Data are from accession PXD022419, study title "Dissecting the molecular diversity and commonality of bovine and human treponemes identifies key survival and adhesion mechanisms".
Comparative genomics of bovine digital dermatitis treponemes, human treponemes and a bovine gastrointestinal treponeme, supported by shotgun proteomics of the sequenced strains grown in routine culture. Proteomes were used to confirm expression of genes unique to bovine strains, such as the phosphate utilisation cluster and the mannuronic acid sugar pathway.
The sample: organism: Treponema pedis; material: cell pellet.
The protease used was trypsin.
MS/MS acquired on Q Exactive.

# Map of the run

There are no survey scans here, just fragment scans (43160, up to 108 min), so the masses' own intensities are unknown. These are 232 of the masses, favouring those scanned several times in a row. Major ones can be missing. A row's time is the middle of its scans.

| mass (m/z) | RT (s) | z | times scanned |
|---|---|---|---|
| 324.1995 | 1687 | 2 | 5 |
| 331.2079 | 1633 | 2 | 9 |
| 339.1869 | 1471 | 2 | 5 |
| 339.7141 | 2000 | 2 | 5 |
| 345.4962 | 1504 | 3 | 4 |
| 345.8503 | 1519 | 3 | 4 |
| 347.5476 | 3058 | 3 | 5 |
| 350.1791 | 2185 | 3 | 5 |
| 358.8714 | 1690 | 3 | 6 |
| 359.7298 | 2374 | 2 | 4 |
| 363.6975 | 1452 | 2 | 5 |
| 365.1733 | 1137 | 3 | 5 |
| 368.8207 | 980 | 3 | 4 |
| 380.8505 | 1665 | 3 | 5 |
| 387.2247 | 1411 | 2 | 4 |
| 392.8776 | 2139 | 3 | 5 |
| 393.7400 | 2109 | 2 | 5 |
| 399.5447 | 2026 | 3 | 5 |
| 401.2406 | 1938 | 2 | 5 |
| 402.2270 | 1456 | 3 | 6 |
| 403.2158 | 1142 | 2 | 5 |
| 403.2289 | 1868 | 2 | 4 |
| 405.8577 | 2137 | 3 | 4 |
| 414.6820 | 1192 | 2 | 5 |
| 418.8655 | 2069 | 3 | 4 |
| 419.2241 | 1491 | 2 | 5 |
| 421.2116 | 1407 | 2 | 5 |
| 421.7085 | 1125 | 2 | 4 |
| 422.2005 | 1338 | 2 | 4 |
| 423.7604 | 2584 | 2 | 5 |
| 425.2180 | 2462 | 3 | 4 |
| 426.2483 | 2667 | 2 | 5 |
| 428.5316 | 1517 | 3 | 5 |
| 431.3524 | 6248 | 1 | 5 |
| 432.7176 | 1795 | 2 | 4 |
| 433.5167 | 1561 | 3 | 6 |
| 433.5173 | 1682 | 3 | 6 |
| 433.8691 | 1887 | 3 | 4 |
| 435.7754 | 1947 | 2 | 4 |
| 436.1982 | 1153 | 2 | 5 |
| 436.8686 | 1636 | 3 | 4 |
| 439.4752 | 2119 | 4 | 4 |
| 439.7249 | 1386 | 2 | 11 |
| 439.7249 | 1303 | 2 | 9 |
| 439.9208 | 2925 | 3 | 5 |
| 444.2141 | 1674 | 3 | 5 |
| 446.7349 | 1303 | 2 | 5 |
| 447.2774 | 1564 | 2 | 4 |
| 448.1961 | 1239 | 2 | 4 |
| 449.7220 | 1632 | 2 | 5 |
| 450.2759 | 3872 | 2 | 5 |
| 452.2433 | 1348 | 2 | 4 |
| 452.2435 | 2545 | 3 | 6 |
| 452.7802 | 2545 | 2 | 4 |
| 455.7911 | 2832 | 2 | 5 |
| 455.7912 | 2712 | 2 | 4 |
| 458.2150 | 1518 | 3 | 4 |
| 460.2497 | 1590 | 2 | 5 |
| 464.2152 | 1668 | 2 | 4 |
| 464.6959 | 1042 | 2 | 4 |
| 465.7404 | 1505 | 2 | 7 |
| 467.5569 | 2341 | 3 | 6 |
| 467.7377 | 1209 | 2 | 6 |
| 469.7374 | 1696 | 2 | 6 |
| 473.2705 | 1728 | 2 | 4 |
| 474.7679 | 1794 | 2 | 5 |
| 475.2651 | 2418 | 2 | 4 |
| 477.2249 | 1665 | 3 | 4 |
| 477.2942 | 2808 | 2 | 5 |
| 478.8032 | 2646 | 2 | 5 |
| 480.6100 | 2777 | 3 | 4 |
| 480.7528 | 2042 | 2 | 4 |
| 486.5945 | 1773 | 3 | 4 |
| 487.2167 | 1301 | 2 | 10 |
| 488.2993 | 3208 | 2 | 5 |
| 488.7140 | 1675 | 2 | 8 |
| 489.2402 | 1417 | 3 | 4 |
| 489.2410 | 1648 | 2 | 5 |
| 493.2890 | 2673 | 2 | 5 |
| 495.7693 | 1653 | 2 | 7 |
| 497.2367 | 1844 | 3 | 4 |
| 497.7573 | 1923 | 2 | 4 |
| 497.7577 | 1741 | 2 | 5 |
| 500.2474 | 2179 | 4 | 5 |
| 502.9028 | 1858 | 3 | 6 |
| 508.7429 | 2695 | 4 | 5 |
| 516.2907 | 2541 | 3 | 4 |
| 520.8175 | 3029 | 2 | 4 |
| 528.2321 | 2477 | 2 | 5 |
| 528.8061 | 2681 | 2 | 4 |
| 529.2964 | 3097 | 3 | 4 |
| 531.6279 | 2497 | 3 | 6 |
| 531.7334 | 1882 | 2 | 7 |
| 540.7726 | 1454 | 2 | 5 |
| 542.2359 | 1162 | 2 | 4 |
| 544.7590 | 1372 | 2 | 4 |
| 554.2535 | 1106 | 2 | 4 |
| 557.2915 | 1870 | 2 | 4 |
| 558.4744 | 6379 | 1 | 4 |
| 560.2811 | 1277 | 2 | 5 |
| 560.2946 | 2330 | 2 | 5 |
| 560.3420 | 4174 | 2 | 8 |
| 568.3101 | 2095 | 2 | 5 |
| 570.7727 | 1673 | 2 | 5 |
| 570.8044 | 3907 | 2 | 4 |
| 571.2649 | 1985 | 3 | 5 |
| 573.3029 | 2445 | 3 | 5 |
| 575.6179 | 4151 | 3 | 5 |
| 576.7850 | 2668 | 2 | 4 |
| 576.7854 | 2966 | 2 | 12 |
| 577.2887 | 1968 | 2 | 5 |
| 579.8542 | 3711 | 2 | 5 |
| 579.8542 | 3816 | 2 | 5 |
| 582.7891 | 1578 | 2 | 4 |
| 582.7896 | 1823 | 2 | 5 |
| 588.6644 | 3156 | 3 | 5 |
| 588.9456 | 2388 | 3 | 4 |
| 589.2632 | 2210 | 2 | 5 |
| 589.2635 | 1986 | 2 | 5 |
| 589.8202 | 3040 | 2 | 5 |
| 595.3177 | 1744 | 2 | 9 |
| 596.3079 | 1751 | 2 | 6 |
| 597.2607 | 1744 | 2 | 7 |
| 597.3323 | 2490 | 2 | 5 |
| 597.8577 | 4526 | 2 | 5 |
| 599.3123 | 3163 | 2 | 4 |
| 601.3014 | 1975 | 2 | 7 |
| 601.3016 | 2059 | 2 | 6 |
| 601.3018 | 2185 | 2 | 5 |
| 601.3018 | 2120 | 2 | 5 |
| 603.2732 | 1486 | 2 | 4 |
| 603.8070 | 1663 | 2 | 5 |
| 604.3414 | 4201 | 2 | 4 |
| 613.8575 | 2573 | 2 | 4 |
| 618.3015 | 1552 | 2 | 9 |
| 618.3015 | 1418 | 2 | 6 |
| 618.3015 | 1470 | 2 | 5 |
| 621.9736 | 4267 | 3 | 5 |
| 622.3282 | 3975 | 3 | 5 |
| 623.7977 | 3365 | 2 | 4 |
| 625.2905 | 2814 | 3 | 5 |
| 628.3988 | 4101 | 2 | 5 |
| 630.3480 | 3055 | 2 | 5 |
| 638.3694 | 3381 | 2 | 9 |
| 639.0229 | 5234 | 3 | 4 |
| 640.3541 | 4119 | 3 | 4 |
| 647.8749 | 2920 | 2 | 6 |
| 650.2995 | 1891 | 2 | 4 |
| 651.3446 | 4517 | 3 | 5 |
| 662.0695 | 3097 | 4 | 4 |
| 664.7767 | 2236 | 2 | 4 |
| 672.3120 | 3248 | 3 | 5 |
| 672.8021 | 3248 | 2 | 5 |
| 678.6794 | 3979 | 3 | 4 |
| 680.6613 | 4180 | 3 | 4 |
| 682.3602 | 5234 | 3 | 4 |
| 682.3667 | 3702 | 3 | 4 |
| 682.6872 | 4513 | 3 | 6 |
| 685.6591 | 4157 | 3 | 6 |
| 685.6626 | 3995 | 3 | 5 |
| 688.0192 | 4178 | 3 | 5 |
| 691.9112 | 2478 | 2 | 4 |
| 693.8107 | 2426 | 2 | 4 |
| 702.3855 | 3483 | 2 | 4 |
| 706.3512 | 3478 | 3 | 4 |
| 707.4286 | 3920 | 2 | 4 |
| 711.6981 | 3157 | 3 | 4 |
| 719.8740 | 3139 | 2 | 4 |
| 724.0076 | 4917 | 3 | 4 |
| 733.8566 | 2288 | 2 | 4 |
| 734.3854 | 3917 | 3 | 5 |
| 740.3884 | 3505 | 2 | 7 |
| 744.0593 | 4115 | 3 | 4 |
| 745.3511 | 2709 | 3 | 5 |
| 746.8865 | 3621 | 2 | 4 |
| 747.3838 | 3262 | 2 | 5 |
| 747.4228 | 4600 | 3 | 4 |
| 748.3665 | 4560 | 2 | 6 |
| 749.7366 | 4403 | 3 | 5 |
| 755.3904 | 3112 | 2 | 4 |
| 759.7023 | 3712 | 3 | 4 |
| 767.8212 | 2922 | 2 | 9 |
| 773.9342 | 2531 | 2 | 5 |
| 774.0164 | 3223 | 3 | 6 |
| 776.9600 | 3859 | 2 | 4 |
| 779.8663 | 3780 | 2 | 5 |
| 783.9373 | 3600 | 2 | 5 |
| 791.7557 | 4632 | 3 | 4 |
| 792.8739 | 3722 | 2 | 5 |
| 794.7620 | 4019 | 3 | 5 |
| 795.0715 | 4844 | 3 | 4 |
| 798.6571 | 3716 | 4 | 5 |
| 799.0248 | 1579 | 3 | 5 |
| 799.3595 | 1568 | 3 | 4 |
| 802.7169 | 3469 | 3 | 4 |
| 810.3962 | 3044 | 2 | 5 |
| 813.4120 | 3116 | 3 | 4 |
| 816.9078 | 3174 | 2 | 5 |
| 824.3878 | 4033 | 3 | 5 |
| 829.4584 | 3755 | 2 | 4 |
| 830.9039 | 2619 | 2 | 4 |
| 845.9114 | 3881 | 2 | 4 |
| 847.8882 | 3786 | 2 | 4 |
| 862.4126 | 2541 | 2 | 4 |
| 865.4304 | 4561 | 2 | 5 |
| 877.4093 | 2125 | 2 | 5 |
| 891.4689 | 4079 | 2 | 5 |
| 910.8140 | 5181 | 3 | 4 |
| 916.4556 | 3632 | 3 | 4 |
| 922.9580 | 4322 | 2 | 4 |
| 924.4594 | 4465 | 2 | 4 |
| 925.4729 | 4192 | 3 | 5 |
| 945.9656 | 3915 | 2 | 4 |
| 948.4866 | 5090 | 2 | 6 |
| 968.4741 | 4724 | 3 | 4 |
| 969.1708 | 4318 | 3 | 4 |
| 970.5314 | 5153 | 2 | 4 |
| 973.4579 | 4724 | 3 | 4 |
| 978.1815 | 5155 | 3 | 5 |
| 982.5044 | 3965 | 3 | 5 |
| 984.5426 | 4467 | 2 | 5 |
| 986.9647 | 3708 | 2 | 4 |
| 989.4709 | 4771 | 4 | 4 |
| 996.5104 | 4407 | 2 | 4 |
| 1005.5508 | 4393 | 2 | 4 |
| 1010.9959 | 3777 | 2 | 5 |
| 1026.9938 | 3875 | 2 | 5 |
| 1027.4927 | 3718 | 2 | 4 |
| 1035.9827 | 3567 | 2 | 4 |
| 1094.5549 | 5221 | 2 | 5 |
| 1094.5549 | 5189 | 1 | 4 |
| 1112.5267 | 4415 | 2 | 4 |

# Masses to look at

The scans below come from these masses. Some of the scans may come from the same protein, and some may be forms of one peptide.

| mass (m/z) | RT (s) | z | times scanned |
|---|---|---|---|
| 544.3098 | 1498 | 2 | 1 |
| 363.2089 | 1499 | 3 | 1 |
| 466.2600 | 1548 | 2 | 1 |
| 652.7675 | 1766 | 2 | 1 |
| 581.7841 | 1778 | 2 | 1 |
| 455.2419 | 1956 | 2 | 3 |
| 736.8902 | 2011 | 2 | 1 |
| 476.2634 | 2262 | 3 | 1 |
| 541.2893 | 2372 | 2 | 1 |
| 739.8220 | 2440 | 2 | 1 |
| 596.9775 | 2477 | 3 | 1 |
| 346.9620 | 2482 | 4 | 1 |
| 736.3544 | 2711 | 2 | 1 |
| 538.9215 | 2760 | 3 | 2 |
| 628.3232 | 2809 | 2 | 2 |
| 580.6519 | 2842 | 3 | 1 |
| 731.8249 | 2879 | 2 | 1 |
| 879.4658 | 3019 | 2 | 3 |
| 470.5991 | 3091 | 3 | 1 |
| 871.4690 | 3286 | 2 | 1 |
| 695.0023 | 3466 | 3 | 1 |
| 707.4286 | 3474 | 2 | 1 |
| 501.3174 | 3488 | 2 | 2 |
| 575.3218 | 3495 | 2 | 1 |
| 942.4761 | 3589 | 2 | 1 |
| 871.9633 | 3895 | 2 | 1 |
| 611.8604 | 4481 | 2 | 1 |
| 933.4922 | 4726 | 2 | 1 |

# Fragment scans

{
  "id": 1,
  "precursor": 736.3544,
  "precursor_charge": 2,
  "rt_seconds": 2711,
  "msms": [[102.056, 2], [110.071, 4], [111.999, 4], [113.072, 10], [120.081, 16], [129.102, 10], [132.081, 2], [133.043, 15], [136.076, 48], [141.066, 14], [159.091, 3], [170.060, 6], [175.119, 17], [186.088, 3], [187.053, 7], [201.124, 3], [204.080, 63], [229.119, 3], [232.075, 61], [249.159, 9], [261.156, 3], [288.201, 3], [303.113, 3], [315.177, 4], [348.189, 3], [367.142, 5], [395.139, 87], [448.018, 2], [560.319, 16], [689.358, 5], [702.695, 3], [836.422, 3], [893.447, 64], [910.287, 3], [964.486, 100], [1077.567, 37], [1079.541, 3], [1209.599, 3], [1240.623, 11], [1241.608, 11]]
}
Proposed sequence: C(+57.02)AYIAGFEGQSLR
Estimated confidence: 99%
Alternatives: none found
Source protein: Bifunctional purine biosynthesis protein PurH (purH, S5ZNV0, Treponema pedis)
Peak identities:
m/z 102.056: E immonium
m/z 120.081: F immonium
m/z 133.043: a1
m/z 136.076: Y immonium
m/z 175.119: y1
m/z 186.088: int GQ
m/z 201.124: int SL
m/z 204.080: a2
m/z 232.075: b2
m/z 288.201: y2
m/z 348.189: int AYI
m/z 367.142: a3
m/z 395.139: b3
m/z 560.319: y5
m/z 689.358: y6
m/z 836.422: y7
m/z 893.447: y8
m/z 964.486: y9
m/z 1077.567: y10
m/z 1240.623: y11

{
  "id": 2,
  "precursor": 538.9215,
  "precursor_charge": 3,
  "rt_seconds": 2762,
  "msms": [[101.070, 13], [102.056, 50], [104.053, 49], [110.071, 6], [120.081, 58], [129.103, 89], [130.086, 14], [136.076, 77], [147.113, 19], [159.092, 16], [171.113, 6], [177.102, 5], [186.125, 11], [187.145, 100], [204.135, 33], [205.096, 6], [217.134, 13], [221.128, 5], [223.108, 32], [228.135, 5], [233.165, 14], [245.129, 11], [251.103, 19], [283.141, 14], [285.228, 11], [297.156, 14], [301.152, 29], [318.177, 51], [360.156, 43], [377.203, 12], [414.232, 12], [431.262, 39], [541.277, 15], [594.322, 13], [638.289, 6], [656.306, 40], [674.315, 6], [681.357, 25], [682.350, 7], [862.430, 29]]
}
Proposed sequence: EGKPFDMESYLNGK
Estimated confidence: 99%
Alternatives: none found
Source protein: Phosphoglycerate kinase (pgk, S5ZMT7, Treponema pedis)
Peak identities:
m/z 102.056: a1
m/z 104.053: M immonium
m/z 120.081: F immonium
m/z 129.103: y1-H2O
m/z 130.086: y1-NH3
m/z 136.076: Y immonium
m/z 147.113: y1
m/z 186.125: y2-H2O
m/z 204.135: y2
m/z 217.134: int PF-CO
m/z 223.108: int SY-CO
m/z 228.135: int LN
m/z 245.129: int PF
m/z 251.103: int SY
m/z 297.156: b3-H2O
m/z 301.152: y3-NH3
m/z 318.177: y3
m/z 360.156: int PFD
m/z 414.232: y4-NH3
m/z 431.262: y4
m/z 541.277: b5-H2O
m/z 594.322: y5
m/z 656.306: b6-H2O
m/z 674.315: b6
m/z 681.357: y6

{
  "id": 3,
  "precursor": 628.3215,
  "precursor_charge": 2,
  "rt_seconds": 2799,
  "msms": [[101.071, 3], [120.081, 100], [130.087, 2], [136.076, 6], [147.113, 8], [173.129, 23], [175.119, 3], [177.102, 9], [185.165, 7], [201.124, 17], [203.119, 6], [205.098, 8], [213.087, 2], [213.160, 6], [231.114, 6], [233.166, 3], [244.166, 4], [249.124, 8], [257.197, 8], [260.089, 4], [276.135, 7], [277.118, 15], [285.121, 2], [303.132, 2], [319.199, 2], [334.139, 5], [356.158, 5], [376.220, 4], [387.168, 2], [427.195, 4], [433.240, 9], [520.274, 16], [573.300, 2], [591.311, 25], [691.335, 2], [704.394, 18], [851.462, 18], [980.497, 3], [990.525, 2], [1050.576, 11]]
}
Proposed sequence: AGFEFLASGGTAK
Estimated confidence: 99%
Alternatives: none found
Source protein: Bifunctional purine biosynthesis protein PurH (purH, S5ZNV0, Treponema pedis)
Peak identities:
m/z 101.071: a2
m/z 120.081: F immonium
m/z 130.087: y1-NH3
m/z 147.113: y1
m/z 177.102: int GF-CO
m/z 201.124: y2-NH3
m/z 205.098: int GF
m/z 249.124: int FE-CO
m/z 276.135: b3
m/z 277.118: int FE
m/z 303.132: int SGGT
m/z 319.199: y3
m/z 334.139: int GFE
m/z 376.220: y4
m/z 387.168: b4-H2O
m/z 433.240: y5
m/z 520.274: y6
m/z 573.300: y7-H2O
m/z 591.311: y7
m/z 704.394: y8
m/z 851.462: y9

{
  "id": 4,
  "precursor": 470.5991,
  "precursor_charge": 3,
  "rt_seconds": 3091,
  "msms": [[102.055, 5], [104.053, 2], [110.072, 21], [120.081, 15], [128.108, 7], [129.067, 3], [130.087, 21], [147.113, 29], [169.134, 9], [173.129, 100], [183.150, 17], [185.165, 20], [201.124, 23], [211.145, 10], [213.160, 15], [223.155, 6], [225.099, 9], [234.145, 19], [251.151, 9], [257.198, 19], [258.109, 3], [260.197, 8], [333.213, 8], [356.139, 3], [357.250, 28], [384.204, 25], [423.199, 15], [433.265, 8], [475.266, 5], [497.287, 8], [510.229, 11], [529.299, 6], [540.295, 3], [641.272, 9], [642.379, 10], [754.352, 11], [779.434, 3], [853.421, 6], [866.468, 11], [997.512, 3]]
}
Proposed sequence: SLVLMSHLGDPLK
Estimated confidence: 99%
Alternatives: none found
Source protein: Phosphoglycerate kinase (pgk, S5ZMT7, Treponema pedis)
Peak identities:
m/z 104.053: M immonium
m/z 110.072: H immonium
m/z 130.087: y1-NH3
m/z 147.113: y1
m/z 173.129: a2
m/z 183.150: int PL-CO
m/z 185.165: int LV-CO
m/z 201.124: b2
m/z 211.145: int PL
m/z 213.160: int LV
m/z 223.155: int HL-CO
m/z 225.099: int SH
m/z 251.151: int HL
m/z 260.197: y2
m/z 356.139: int MSH
m/z 357.250: y3
m/z 423.199: int HLGD
m/z 529.299: y5
m/z 642.379: y6
m/z 779.434: y7
m/z 866.468: y8
m/z 997.512: y9

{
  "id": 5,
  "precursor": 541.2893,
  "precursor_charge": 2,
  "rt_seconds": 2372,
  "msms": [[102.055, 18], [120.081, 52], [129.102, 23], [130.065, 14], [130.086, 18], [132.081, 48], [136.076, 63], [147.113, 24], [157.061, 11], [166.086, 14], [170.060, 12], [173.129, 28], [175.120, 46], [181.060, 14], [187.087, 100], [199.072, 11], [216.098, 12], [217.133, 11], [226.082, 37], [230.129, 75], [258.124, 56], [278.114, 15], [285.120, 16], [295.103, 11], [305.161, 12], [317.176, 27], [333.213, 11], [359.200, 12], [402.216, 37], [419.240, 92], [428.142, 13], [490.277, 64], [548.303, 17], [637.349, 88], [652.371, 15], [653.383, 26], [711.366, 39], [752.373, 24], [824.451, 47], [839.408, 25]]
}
Proposed sequence: AWLYNTSVK
Estimated confidence: 99%
Alternatives: none found
Source protein: Bifunctional purine biosynthesis protein PurH (purH, S5ZNV0, Treponema pedis)
Peak identities:
m/z 129.102: y1-H2O
m/z 130.086: y1-NH3
m/z 136.076: Y immonium
m/z 147.113: y1
m/z 230.129: a2
m/z 258.124: b2
m/z 333.213: y3
m/z 548.303: y5
m/z 711.366: y6
m/z 824.451: y7

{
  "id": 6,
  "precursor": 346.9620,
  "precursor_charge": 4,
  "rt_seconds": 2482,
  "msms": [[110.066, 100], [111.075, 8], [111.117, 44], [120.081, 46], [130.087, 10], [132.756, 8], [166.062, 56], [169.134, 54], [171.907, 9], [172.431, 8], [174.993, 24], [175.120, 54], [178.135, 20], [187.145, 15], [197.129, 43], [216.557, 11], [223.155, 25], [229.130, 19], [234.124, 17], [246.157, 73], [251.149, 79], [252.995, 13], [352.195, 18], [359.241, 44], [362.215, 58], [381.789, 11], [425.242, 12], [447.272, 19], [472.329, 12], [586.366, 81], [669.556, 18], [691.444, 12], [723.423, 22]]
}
Proposed sequence: TLHPVIHGGILAR with an M+1 precursor
Estimated confidence: 99%
Alternatives: none found
Source protein: Bifunctional purine biosynthesis protein PurH (purH, S5ZNV0, Treponema pedis)
Peak identities:
m/z 175.120: y1
m/z 187.145: a2
m/z 197.129: b2-H2O
m/z 223.155: int LH-CO
m/z 229.130: y2-NH3
m/z 246.157: y2
m/z 251.149: int LH
m/z 352.195: b3
m/z 359.241: y3
m/z 362.215: y7(2+)
m/z 447.272: int LHPV
m/z 472.329: y4
m/z 586.366: y6
m/z 723.423: y7

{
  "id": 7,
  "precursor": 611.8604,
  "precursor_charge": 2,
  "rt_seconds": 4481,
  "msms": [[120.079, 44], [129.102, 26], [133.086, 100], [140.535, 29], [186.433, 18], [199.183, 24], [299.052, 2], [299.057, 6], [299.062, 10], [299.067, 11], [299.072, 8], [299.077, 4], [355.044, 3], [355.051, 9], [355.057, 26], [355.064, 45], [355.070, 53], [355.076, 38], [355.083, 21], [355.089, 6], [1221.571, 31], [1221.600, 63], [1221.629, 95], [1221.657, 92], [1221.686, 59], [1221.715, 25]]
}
Proposed sequence: not identified

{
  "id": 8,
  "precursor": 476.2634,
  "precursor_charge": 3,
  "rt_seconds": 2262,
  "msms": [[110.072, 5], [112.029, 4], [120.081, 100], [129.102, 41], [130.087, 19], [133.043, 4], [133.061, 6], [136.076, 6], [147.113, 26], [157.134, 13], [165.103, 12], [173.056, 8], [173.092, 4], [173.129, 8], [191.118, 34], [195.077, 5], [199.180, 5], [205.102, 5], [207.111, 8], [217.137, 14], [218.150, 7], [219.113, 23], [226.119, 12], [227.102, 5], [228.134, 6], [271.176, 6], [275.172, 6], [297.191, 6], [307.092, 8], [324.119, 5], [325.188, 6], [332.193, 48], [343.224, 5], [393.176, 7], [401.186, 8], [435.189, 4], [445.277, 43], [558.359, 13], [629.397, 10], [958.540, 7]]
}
Proposed sequence: NPEKPMTAIIGGAK
Estimated confidence: 99%
Alternatives: none found
Source protein: Phosphoglycerate kinase (pgk, S5ZMT7, Treponema pedis)
Peak identities:
m/z 129.102: y1-H2O
m/z 130.087: y1-NH3
m/z 147.113: y1
m/z 195.077: b2-NH3
m/z 218.150: y2
m/z 226.119: b4-H2O(2+)
m/z 228.134: int IGG
m/z 275.172: y3
m/z 324.119: b3-NH3
m/z 332.193: y4
m/z 401.186: int PMTA
m/z 445.277: y5
m/z 558.359: y6
m/z 629.397: y7
m/z 958.540: y10

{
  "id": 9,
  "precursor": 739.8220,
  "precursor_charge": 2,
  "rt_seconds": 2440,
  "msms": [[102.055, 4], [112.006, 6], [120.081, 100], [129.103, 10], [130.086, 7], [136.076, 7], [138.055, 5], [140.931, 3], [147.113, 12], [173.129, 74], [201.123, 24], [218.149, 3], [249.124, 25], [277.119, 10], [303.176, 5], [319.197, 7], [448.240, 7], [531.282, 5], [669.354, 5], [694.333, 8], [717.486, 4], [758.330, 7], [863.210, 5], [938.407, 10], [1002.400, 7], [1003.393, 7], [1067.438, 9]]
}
Proposed sequence: SLFEEDYM(+15.99)ETAK
Estimated confidence: 99%
Alternatives: none found
Source protein: Phosphoglycerate kinase (pgk, S5ZMT7, Treponema pedis)
Peak identities:
m/z 102.055: E immonium
m/z 120.081: F immonium
m/z 129.103: y1-H2O
m/z 130.086: y1-NH3
m/z 136.076: Y immonium
m/z 147.113: y1
m/z 173.129: a2
m/z 201.123: b2
m/z 218.149: y2
m/z 249.124: int FE-CO
m/z 277.119: int FE
m/z 319.197: y3
m/z 448.240: y4
m/z 758.330: y6
m/z 938.407: y8-CH4SO
m/z 1002.400: y8

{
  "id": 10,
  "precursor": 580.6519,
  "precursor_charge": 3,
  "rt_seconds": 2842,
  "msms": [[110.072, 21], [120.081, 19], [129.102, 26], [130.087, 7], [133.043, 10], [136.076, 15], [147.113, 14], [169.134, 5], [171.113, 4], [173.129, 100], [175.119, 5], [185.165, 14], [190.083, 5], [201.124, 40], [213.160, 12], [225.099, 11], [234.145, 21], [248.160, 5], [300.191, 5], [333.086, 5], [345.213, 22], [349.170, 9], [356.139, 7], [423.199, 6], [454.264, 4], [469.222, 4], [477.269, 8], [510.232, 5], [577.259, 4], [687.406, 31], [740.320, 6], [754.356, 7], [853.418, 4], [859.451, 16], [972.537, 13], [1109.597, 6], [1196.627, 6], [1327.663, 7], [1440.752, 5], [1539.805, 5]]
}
Against scan 4, this peptide measures about 330.16 Da heavier. Recurring here: scan 4's b2 and y1. Moved by the same mass: that scan's y3 to 687.406 (y6 here), y5 to 859.451 (y8 here), y6 to 972.537 (y9 here), y7 to 1109.597 (y10 here), y8 to 1196.627 (y11 here).
Proposed sequence: SLVLMSHLGDPLKDSK
Estimated confidence: 99%
Alternatives: none found
Source protein: Phosphoglycerate kinase (pgk, S5ZMT7, Treponema pedis)
Peak identities:
m/z 110.072: H immonium
m/z 129.102: y1-H2O
m/z 130.087: y1-NH3
m/z 147.113: y1
m/z 171.113: int LG
m/z 173.129: a2
m/z 185.165: int LV-CO
m/z 201.124: b2
m/z 213.160: int LV
m/z 225.099: int SH
m/z 234.145: y2
m/z 300.191: b3
m/z 349.170: y3
m/z 356.139: int MSH
m/z 423.199: int HLGD
m/z 454.264: int DPLK
m/z 469.222: int LMSH
m/z 477.269: y4
m/z 687.406: y6
m/z 859.451: y8
m/z 972.537: y9
m/z 1109.597: y10
m/z 1196.627: y11
m/z 1327.663: y12
m/z 1440.752: y13

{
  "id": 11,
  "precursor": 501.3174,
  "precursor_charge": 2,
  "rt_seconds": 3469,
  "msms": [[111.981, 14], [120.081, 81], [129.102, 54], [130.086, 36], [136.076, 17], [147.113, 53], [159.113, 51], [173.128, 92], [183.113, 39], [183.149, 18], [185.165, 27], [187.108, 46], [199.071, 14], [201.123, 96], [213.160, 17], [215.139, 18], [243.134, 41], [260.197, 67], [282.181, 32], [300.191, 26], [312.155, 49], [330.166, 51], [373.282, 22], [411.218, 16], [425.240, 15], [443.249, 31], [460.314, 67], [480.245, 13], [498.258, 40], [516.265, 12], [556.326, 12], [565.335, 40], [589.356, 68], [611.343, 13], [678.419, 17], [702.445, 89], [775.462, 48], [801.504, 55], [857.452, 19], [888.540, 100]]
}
Proposed sequence: ISVLESLLK
Estimated confidence: 99%
Alternatives: none found
Source protein: Phosphoglycerate kinase (pgk, S5ZMT7, Treponema pedis)
Peak identities:
m/z 129.102: y1-H2O
m/z 130.086: y1-NH3
m/z 147.113: y1
m/z 159.113: int SV-CO
m/z 173.128: a2
m/z 183.113: b2-H2O
m/z 185.165: int VL-CO
m/z 187.108: int SV
m/z 201.123: b2
m/z 213.160: int VL
m/z 215.139: int LE-CO
m/z 243.134: int LE
m/z 260.197: y2
m/z 282.181: b3-H2O
m/z 300.191: b3
m/z 312.155: int LES-H2O
m/z 330.166: int LES
m/z 373.282: y3
m/z 443.249: int LESL
m/z 460.314: y4
m/z 589.356: y5
m/z 611.343: b6-H2O
m/z 702.445: y6
m/z 801.504: y7
m/z 888.540: y8

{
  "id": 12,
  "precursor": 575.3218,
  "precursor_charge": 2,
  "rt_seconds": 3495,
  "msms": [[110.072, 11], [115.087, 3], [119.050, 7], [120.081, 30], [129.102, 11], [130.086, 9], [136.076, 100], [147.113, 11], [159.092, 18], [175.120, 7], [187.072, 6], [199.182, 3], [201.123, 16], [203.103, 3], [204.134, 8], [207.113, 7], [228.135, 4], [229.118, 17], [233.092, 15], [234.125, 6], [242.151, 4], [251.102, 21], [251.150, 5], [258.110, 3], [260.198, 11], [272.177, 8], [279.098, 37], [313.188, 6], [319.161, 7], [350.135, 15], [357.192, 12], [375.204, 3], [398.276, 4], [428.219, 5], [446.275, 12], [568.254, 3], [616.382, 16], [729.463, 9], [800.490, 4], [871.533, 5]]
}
Proposed sequence: YDAAIGLWLK
Estimated confidence: 99%
Alternatives: none found
Source protein: Bifunctional purine biosynthesis protein PurH (purH, S5ZNV0, Treponema pedis)
Peak identities:
m/z 129.102: y1-H2O
m/z 130.086: y1-NH3
m/z 136.076: Y immonium
m/z 147.113: y1
m/z 159.092: W immonium
m/z 187.072: int DA
m/z 242.151: int AIG
m/z 251.102: a2
m/z 258.110: int DAA
m/z 260.198: y2
m/z 279.098: b2
m/z 313.188: int AAIG
m/z 350.135: b3
m/z 357.192: int GLW
m/z 446.275: y3
m/z 616.382: y5
m/z 729.463: y6
m/z 800.490: y7
m/z 871.533: y8

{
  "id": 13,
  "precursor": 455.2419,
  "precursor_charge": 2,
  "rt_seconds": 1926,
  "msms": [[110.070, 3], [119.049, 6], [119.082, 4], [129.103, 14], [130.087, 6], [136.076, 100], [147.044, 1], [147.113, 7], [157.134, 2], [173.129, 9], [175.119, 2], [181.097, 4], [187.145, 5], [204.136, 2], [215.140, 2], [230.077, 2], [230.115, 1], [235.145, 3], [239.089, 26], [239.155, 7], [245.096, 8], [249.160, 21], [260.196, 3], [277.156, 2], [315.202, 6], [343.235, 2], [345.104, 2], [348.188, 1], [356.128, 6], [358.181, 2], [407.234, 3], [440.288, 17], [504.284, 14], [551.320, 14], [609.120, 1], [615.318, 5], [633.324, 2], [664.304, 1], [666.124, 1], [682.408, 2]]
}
Proposed sequence: YLEPM(+15.99)IK
Estimated confidence: 99%
Alternatives: none found
Source protein: Phosphoglycerate kinase (pgk, S5ZMT7, Treponema pedis)
Peak identities:
m/z 129.103: y1-H2O
m/z 130.087: y1-NH3
m/z 136.076: Y immonium
m/z 147.113: y1
m/z 245.096: int PM(+15.99)
m/z 249.160: a2
m/z 260.196: y2
m/z 277.156: b2
m/z 343.235: y3-CH4SO
m/z 358.181: int PM(+15.99)I
m/z 407.234: y3
m/z 440.288: y4-CH4SO
m/z 504.284: y4
m/z 615.318: y5-H2O
m/z 633.324: y5

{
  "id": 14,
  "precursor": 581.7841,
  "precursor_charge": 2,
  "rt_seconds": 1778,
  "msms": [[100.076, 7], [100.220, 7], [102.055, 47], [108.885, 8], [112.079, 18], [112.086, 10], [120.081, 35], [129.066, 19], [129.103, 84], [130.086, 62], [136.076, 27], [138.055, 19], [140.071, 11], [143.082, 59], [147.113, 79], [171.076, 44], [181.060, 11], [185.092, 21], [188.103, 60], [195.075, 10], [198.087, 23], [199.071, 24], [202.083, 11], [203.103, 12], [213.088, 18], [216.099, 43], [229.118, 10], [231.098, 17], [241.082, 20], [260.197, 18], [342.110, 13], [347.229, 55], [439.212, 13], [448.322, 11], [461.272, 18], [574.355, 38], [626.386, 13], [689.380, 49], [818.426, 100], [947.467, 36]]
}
Proposed sequence: NTEEDLNSLK
Estimated confidence: 99%
Alternatives: none found
Source protein: Bifunctional purine biosynthesis protein PurH (purH, S5ZNV0, Treponema pedis)
Peak identities:
m/z 102.055: E immonium
m/z 129.103: y1-H2O
m/z 130.086: y1-NH3
m/z 147.113: y1
m/z 188.103: a2
m/z 198.087: b2-H2O
m/z 199.071: b2-NH3
m/z 202.083: int NS
m/z 203.103: int TE-CO
m/z 213.088: int TE-H2O
m/z 216.099: b2
m/z 229.118: int DL
m/z 231.098: int TE
m/z 260.197: y2
m/z 347.229: y3
m/z 461.272: y4
m/z 574.355: y5
m/z 689.380: y6
m/z 818.426: y7
m/z 947.467: y8

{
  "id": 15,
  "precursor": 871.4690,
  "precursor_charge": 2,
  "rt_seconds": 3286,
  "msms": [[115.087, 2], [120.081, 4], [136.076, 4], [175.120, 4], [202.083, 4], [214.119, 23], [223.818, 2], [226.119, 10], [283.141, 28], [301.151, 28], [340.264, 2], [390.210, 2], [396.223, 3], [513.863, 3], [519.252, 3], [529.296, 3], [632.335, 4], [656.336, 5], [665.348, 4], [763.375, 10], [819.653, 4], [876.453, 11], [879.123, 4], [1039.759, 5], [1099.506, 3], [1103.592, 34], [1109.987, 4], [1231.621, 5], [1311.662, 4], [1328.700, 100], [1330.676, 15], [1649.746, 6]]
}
Proposed sequence: VNSLPQGGILMLENTR
Estimated confidence: 99%
Alternatives: none found
Source protein: Phosphoglycerate kinase (pgk, S5ZMT7, Treponema pedis)
Peak identities:
m/z 175.120: y1
m/z 202.083: int NS
m/z 214.119: b2
m/z 226.119: int PQ
m/z 283.141: b3-H2O
m/z 301.151: b3
m/z 390.210: y3
m/z 396.223: b4-H2O
m/z 519.252: y4
m/z 632.335: y5
m/z 656.336: y12-NH3(2+)
m/z 763.375: y6
m/z 876.453: y7
m/z 1103.592: y10
m/z 1311.662: y12-NH3
m/z 1328.700: y12

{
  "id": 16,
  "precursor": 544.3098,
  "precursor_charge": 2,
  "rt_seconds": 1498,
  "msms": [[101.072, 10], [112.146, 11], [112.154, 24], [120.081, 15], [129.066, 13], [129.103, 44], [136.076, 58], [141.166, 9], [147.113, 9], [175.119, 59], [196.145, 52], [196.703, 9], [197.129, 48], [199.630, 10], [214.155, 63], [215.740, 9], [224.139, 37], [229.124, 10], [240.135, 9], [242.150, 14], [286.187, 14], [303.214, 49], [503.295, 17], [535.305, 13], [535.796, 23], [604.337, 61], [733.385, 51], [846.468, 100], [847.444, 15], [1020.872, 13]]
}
Proposed sequence: QLLETAEKR
Estimated confidence: 99%
Alternatives: none found
Source protein: Phosphoglycerate kinase (pgk, S5ZMT7, Treponema pedis)
Peak identities:
m/z 101.072: a1
m/z 175.119: y1
m/z 214.155: a2
m/z 224.139: b2-H2O
m/z 242.150: b2
m/z 286.187: y2-NH3
m/z 303.214: y2
m/z 503.295: y4
m/z 535.305: precursor-H2O(2+)
m/z 535.796: precursor-NH3(2+)
m/z 604.337: y5
m/z 733.385: y6
m/z 846.468: y7

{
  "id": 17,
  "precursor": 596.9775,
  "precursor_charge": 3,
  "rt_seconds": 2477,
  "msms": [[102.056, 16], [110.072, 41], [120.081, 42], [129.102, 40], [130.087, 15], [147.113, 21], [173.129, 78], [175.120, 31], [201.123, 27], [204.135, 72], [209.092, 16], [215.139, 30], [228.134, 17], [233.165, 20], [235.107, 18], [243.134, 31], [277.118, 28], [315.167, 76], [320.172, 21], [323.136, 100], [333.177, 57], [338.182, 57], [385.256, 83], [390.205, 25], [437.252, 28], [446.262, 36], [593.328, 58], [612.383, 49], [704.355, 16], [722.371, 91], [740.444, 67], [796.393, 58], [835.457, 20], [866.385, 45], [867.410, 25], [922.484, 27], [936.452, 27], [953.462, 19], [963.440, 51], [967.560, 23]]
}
Proposed sequence: ISHVSTGGGASLEFIEGK
Estimated confidence: 99%
Alternatives: none found
Source protein: Phosphoglycerate kinase (pgk, S5ZMT7, Treponema pedis)
Peak identities:
m/z 102.056: E immonium
m/z 110.072: H immonium
m/z 120.081: F immonium
m/z 129.102: y1-H2O
m/z 130.087: y1-NH3
m/z 147.113: y1
m/z 173.129: a2
m/z 201.123: b2
m/z 204.135: y2
m/z 215.139: int LE-CO
m/z 243.134: int LE
m/z 277.118: int EF
m/z 315.167: y3-H2O
m/z 320.172: b3-H2O
m/z 333.177: y3
m/z 338.182: b3
m/z 390.205: int LEF
m/z 437.252: b4
m/z 446.262: y4
m/z 593.328: y5
m/z 704.355: y6-H2O
m/z 722.371: y6
m/z 796.393: b9
m/z 835.457: y7
m/z 922.484: y8
m/z 936.452: b11-H2O

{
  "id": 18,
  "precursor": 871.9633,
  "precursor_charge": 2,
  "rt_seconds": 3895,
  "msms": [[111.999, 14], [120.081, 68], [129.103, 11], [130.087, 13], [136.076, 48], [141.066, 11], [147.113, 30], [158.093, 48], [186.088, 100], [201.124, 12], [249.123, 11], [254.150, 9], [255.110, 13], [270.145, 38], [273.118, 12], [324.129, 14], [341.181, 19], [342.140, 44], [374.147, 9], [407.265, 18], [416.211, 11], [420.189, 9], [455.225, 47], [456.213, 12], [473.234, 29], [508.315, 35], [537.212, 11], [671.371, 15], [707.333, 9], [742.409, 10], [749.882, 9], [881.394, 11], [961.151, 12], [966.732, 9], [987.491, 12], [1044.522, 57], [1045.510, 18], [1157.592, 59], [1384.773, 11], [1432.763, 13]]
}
Proposed sequence: NASSLIIGGGMAYTFLK
Estimated confidence: 99%
Alternatives: none found
Source protein: Phosphoglycerate kinase (pgk, S5ZMT7, Treponema pedis)
Peak identities:
m/z 120.081: F immonium
m/z 129.103: y1-H2O
m/z 130.087: y1-NH3
m/z 136.076: Y immonium
m/z 147.113: y1
m/z 158.093: a2
m/z 186.088: b2
m/z 201.124: int SL
m/z 249.123: int TF
m/z 255.110: b3-H2O
m/z 273.118: b3
m/z 342.140: b4-H2O
m/z 407.265: y3
m/z 455.225: b5-H2O
m/z 456.213: b5-NH3
m/z 473.234: b5
m/z 508.315: y4
m/z 671.371: y5
m/z 742.409: y6
m/z 987.491: y9
m/z 1044.522: y10
m/z 1157.592: y11

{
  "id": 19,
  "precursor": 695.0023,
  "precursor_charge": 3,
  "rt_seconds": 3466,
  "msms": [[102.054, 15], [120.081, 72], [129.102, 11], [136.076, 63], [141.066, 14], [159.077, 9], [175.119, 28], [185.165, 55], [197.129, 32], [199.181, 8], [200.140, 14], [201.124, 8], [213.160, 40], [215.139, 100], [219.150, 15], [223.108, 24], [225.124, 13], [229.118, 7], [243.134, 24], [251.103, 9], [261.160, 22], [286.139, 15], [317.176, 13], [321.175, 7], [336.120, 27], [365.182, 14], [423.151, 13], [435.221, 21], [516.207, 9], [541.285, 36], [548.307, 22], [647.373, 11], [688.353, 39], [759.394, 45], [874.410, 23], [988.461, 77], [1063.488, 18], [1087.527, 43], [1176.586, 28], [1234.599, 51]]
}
Proposed sequence: ELASYGDIFVNDAFGTAHR
Estimated confidence: 99%
Alternatives: none found
Source protein: Phosphoglycerate kinase (pgk, S5ZMT7, Treponema pedis)
Peak identities:
m/z 102.054: a1
m/z 120.081: F immonium
m/z 136.076: Y immonium
m/z 141.066: int AS-H2O
m/z 159.077: int AS
m/z 175.119: y1
m/z 201.124: int DI-CO
m/z 215.139: a2
m/z 223.108: int SY-CO
m/z 225.124: b2-H2O
m/z 229.118: int DI
m/z 243.134: b2
m/z 251.103: int SY
m/z 261.160: int IF
m/z 286.139: int GDI
m/z 336.120: int YGD
m/z 423.151: int SYGD
m/z 435.221: int LASY
m/z 541.285: y5
m/z 688.353: y6
m/z 759.394: y7
m/z 874.410: y8
m/z 988.461: y9
m/z 1087.527: y10
m/z 1234.599: y11

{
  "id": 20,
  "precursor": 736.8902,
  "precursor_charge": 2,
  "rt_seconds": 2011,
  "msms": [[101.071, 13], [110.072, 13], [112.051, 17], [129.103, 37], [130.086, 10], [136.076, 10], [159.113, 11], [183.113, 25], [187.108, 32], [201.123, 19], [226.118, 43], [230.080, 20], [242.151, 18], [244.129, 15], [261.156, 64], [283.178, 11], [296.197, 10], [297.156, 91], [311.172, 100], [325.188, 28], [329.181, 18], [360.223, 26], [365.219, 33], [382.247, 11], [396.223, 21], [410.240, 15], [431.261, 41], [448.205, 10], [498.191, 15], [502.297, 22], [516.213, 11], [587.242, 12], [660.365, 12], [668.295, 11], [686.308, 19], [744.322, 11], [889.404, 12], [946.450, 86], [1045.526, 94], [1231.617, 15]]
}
Proposed sequence: GAISVVGGGDSAAAVNK
Estimated confidence: 99%
Alternatives: none found
Source protein: Phosphoglycerate kinase (pgk, S5ZMT7, Treponema pedis)
Peak identities:
m/z 101.071: a2
m/z 129.103: y1-H2O
m/z 130.086: y1-NH3
m/z 159.113: int SV-CO
m/z 183.113: int IS-H2O
m/z 187.108: int SV
m/z 201.123: int IS
m/z 242.151: b3
m/z 244.129: y2-NH3
m/z 261.156: y2
m/z 311.172: b4-H2O
m/z 329.181: b4
m/z 360.223: y3
m/z 410.240: b5-H2O
m/z 431.261: y4
m/z 502.297: y5
m/z 660.365: y7
m/z 946.450: y11
m/z 1045.526: y12
m/z 1231.617: y14

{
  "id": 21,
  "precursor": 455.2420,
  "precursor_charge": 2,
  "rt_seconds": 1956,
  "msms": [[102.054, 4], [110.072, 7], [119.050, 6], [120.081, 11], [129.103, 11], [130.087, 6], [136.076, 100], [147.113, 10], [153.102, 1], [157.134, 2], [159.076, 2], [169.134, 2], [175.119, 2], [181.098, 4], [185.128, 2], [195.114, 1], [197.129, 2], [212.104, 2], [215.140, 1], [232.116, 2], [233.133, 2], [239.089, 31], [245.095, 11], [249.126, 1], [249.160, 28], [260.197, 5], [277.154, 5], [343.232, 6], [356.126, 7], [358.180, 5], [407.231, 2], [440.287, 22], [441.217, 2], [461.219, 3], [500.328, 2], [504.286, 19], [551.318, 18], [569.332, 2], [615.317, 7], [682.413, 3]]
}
Same precursor as scan 13 and at about the same time. The peaks in common include scan 13's b2, y1, y2, y3 and y4.
Proposed sequence: YLEPM(+15.99)IK
Estimated confidence: 99%
Alternatives: none found
Source protein: Phosphoglycerate kinase (pgk, S5ZMT7, Treponema pedis)
Peak identities:
m/z 102.054: E immonium
m/z 129.103: y1-H2O
m/z 130.087: y1-NH3
m/z 136.076: Y immonium
m/z 147.113: y1
m/z 245.095: int PM(+15.99)
m/z 249.160: a2
m/z 260.197: y2
m/z 277.154: b2
m/z 343.232: y3-CH4SO
m/z 358.180: int PM(+15.99)I
m/z 407.231: y3
m/z 440.287: y4-CH4SO
m/z 504.286: y4
m/z 569.332: y5-CH4SO
m/z 615.317: y5-H2O
m/z 682.413: y6-CH4SO

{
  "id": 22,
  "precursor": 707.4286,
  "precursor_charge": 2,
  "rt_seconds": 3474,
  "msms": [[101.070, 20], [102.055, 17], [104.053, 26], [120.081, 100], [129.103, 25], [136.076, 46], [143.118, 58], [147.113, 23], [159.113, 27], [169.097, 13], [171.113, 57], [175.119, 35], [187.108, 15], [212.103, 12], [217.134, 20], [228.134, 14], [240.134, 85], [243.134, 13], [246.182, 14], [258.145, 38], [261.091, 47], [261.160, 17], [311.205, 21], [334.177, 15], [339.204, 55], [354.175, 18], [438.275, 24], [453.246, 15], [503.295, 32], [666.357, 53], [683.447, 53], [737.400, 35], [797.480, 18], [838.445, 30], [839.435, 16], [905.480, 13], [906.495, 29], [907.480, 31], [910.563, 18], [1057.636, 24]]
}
Proposed sequence: AVSVFLNPAAVVVK
Estimated confidence: 99%
Alternatives: none found
Source protein: Bifunctional purine biosynthesis protein PurH (purH, S5ZNV0, Treponema pedis)
Peak identities:
m/z 120.081: F immonium
m/z 129.103: y1-H2O
m/z 143.118: a2
m/z 147.113: y1
m/z 159.113: int VS-CO
m/z 169.097: int PA
m/z 171.113: b2
m/z 187.108: int VS
m/z 212.103: int NP
m/z 228.134: int LN
m/z 240.134: b3-H2O
m/z 246.182: y2
m/z 258.145: b3
m/z 261.160: int FL
m/z 334.177: int SVF
m/z 339.204: b4-H2O
m/z 354.175: int NPAA
m/z 683.447: y7
m/z 797.480: y8
m/z 910.563: y9
m/z 1057.636: y10

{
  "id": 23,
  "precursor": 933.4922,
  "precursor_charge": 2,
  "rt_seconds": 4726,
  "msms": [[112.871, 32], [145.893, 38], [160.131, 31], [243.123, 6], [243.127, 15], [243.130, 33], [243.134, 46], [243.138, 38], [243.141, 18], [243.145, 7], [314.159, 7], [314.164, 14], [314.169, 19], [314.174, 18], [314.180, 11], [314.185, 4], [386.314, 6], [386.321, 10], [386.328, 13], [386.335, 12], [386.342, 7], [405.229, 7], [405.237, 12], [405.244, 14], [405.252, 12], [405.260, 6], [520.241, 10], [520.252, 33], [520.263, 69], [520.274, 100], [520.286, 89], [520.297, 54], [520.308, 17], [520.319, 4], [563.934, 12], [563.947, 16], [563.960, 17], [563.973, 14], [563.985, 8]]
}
Proposed sequence: IEAIDMVIANLYPFEK
Estimated confidence: 40%
Alternatives: something unlisted (60%)
Source protein: Bifunctional purine biosynthesis protein PurH (purH, S5ZNV0, Treponema pedis), if the peptide is right
Peak identities:
m/z 243.134: b2
m/z 314.169: b3
m/z 520.274: y4

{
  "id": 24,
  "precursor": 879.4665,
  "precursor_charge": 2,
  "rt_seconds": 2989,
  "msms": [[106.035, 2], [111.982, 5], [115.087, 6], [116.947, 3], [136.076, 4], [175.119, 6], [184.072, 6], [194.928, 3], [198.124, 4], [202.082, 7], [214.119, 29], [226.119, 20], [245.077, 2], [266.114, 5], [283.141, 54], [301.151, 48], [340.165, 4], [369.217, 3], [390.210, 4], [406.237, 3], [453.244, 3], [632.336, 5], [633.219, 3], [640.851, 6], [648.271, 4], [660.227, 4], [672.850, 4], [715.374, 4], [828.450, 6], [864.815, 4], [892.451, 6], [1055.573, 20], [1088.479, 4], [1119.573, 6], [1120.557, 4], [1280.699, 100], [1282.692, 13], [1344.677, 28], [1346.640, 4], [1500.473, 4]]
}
Relative to scan 15, the neutral mass is about 15.99 Da heavier. Recurring here: that scan's b2, b3, y1, y3 and y5. Shifted by that mass: that scan's y7 to 892.451, y10 to 1119.573.
Proposed sequence: VNSLPQGGILM(+15.99)LENTR
Estimated confidence: 99%
Alternatives: none found
Source protein: Phosphoglycerate kinase (pgk, S5ZMT7, Treponema pedis)
Peak identities:
m/z 175.119: y1
m/z 184.072: int NS-H2O
m/z 198.124: int PQ-CO
m/z 202.082: int NS
m/z 214.119: b2
m/z 226.119: int PQ
m/z 283.141: b3-H2O
m/z 301.151: b3
m/z 390.210: y3
m/z 453.244: int PQGGI
m/z 632.336: y5
m/z 640.851: y12-CH4SO(2+)
m/z 672.850: y12(2+)
m/z 715.374: y6-CH4SO
m/z 892.451: y7
m/z 1119.573: y10
m/z 1280.699: y12-CH4SO

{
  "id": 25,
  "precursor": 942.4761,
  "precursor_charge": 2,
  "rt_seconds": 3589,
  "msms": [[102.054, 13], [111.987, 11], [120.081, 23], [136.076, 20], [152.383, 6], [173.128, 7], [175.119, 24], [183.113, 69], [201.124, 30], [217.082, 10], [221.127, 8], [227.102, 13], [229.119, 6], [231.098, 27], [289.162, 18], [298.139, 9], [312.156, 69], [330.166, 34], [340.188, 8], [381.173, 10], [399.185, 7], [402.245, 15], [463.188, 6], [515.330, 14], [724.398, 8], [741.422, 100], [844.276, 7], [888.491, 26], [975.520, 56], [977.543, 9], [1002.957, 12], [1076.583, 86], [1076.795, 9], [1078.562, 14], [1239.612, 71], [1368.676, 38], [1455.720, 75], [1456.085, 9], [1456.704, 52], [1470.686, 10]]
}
Proposed sequence: VTEVSEYTSFPEILGGR
Estimated confidence: 99%
Alternatives: none found
Source protein: Bifunctional purine biosynthesis protein PurH (purH, S5ZNV0, Treponema pedis)
Peak identities:
m/z 102.054: E immonium
m/z 120.081: F immonium
m/z 136.076: Y immonium
m/z 173.128: a2
m/z 175.119: y1
m/z 183.113: b2-H2O
m/z 201.124: b2
m/z 217.082: int SE
m/z 227.102: int PE
m/z 229.119: int EV
m/z 231.098: int TE
m/z 289.162: y3
m/z 312.156: b3-H2O
m/z 330.166: b3
m/z 340.188: int PEI
m/z 402.245: y4
m/z 515.330: y5
m/z 724.398: y7-NH3
m/z 741.422: y7
m/z 888.491: y8
m/z 975.520: y9
m/z 1076.583: y10
m/z 1368.676: y12
m/z 1455.720: y13

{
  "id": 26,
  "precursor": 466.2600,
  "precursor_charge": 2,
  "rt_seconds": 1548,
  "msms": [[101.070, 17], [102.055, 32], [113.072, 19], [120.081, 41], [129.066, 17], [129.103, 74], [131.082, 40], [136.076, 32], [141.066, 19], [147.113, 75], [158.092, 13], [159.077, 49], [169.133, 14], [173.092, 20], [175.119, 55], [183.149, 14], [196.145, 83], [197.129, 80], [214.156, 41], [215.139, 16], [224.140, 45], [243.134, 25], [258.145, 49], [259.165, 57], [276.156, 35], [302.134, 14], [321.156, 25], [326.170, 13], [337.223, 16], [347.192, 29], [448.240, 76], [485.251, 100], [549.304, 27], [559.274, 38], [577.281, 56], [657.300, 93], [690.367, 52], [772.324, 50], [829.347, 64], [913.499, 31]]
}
Compared with scan 16, the neutral mass is about 156.10 Da lighter. Moved by the same mass: scan 16's y2 to 147.113 (y1 here), y4 to 347.192 (y3 here), y5 to 448.240 (y4 here), y6 to 577.281 (y5 here), y7 to 690.367 (y6 here).
Proposed sequence: QLLETAEK
Estimated confidence: 99%
Alternatives: none found
Source protein: Phosphoglycerate kinase (pgk, S5ZMT7, Treponema pedis)
Peak identities:
m/z 101.070: a1
m/z 102.055: E immonium
m/z 129.103: y1-H2O
m/z 147.113: y1
m/z 214.156: a2
m/z 224.140: b2-H2O
m/z 258.145: y2-H2O
m/z 276.156: y2
m/z 302.134: int ETA
m/z 337.223: b3-H2O
m/z 347.192: y3
m/z 448.240: y4
m/z 559.274: y5-H2O
m/z 577.281: y5
m/z 690.367: y6
Another precursor seems to contribute: TGDGDFYR/2 at m/z 465.70, with b2 159.077, y1 175.119, y3 485.251, y5 657.300, y6 772.324, y7 829.347

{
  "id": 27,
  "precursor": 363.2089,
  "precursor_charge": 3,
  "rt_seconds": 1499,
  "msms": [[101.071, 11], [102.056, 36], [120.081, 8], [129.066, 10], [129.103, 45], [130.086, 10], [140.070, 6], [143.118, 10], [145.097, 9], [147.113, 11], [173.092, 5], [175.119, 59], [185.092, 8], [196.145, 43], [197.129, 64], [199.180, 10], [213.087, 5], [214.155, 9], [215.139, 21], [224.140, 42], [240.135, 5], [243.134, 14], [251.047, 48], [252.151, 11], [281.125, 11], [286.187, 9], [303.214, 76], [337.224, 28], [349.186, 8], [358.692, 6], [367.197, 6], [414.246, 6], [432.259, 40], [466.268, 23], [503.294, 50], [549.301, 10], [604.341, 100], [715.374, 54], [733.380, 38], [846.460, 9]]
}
The same neutral mass as scan 16, in a different charge state and at about the same time. Recurring here: that scan's y1, y2, y4, y5, y6 and y7.
Proposed sequence: QLLETAEKR
Estimated confidence: 99%
Alternatives: none found
Source protein: Phosphoglycerate kinase (pgk, S5ZMT7, Treponema pedis)
Peak identities:
m/z 101.071: a1
m/z 102.056: E immonium
m/z 145.097: int TA-CO
m/z 173.092: int TA
m/z 175.119: y1
m/z 214.155: a2
m/z 215.139: int LE-CO
m/z 224.140: b2-H2O
m/z 243.134: int LE
m/z 252.151: y4(2+)
m/z 286.187: y2-NH3
m/z 303.214: y2
m/z 337.224: b3-H2O
m/z 367.197: y6(2+)
m/z 414.246: y3-H2O
m/z 432.259: y3
m/z 466.268: b4-H2O
m/z 503.294: y4
m/z 604.341: y5
m/z 715.374: y6-H2O
m/z 733.380: y6
m/z 846.460: y7

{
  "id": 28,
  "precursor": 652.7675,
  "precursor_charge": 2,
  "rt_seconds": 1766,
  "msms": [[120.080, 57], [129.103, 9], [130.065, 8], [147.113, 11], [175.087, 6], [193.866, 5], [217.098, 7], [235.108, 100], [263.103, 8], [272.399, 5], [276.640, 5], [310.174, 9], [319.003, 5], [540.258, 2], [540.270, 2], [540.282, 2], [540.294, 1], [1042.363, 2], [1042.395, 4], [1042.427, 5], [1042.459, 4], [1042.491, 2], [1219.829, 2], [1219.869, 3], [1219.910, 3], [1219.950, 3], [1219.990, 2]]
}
Proposed sequence: DFGDSENTEYK
Estimated confidence: 55%
Alternatives: something unlisted (45%)
Source protein: Bifunctional purine biosynthesis protein PurH (purH, S5ZNV0, Treponema pedis), if the peptide is right
Peak identities:
m/z 120.080: F immonium
m/z 129.103: y1-H2O
m/z 147.113: y1
m/z 235.108: a2
m/z 263.103: b2
m/z 310.174: y2
m/z 540.270: y4
m/z 1042.427: y9

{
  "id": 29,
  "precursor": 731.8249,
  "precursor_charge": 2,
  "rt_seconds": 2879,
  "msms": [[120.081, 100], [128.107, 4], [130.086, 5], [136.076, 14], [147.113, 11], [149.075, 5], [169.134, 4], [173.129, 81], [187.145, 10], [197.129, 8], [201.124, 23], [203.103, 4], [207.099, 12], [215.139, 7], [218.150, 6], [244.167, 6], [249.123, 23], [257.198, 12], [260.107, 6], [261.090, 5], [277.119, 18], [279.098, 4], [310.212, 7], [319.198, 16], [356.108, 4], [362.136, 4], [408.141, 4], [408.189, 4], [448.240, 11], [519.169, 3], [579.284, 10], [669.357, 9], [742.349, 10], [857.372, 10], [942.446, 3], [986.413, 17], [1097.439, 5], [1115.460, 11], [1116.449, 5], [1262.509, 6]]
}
Against scan 9, the neutral mass is about 15.99 Da lighter. The peaks in common include that scan's b2, y1, y2, y3 and y4. Shifted by that mass: that scan's y6 to 742.349, y8 to 986.413.
Proposed sequence: SLFEEDYMETAK
Estimated confidence: 99%
Alternatives: none found
Source protein: Phosphoglycerate kinase (pgk, S5ZMT7, Treponema pedis)
Peak identities:
m/z 120.081: F immonium
m/z 130.086: y1-NH3
m/z 136.076: Y immonium
m/z 147.113: y1
m/z 173.129: a2
m/z 201.124: b2
m/z 218.150: y2
m/z 249.123: int FE-CO
m/z 261.090: int ME
m/z 277.119: int FE
m/z 279.098: int DY
m/z 319.198: y3
m/z 362.136: int MET
m/z 408.141: int EDY
m/z 448.240: y4
m/z 579.284: y5
m/z 742.349: y6
m/z 857.372: y7
m/z 986.413: y8
m/z 1097.439: y9-H2O
m/z 1115.460: y9

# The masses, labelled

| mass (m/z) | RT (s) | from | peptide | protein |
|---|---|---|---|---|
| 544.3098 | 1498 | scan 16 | QLLETAEKR | pgk |
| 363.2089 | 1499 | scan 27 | QLLETAEKR | pgk |
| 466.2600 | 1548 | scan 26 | QLLETAEK | pgk |
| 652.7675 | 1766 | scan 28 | DFGDSENTEYK (uncertain) | purH, if the peptide is right |
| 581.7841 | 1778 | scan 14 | NTEEDLNSLK | purH |
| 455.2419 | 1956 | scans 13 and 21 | YLEPM(+15.99)IK | pgk |
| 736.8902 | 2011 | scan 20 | GAISVVGGGDSAAAVNK | pgk |
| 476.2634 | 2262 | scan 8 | NPEKPMTAIIGGAK | pgk |
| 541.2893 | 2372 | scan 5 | AWLYNTSVK | purH |
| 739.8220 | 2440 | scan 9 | SLFEEDYM(+15.99)ETAK | pgk |
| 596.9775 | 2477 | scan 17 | ISHVSTGGGASLEFIEGK | pgk |
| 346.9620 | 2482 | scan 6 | TLHPVIHGGILAR with an M+1 precursor | purH |
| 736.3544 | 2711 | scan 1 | C(+57.02)AYIAGFEGQSLR | purH |
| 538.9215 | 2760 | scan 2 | EGKPFDMESYLNGK | pgk |
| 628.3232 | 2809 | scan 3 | AGFEFLASGGTAK | purH |
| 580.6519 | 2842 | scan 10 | SLVLMSHLGDPLKDSK | pgk |
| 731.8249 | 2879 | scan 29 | SLFEEDYMETAK | pgk |
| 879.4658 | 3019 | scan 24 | VNSLPQGGILM(+15.99)LENTR | pgk |
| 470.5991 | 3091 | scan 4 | SLVLMSHLGDPLK | pgk |
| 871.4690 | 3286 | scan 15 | VNSLPQGGILMLENTR | pgk |
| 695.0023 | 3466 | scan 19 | ELASYGDIFVNDAFGTAHR | pgk |
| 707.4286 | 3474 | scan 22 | AVSVFLNPAAVVVK | purH |
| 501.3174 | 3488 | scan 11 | ISVLESLLK | pgk |
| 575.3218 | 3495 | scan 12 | YDAAIGLWLK | purH |
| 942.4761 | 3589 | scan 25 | VTEVSEYTSFPEILGGR | purH |
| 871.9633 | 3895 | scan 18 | NASSLIIGGGMAYTFLK | pgk |
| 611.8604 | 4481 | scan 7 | unlabelled | - |
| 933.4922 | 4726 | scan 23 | IEAIDMVIANLYPFEK (only a guess) | purH, if the peptide is right |

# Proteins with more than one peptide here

- Scans 1, 3, 5, 6, 12, 14, 22 and 25: 8 peptides of Bifunctional purine biosynthesis protein PurH (purH, S5ZNV0, Treponema pedis). These scans cover residues 24-36, 45-61, 64-86, 180-189, 215-227, 236-244 and 272-285 of its 535 residues. Scans 23 and 28 may belong here too.
- Scans 2, 4, 8, 9, 10, 11, 13, 15, 16, 17, 18, 19, 20, 21, 24, 26, 27 and 29: 14 peptides of Phosphoglycerate kinase (pgk, S5ZMT7, Treponema pedis). These scans cover residues 53-68, 77-90, 121-136, 155-173, 200-220, 225-250, 259-279, 368-384 and 391-408 of its 418 residues.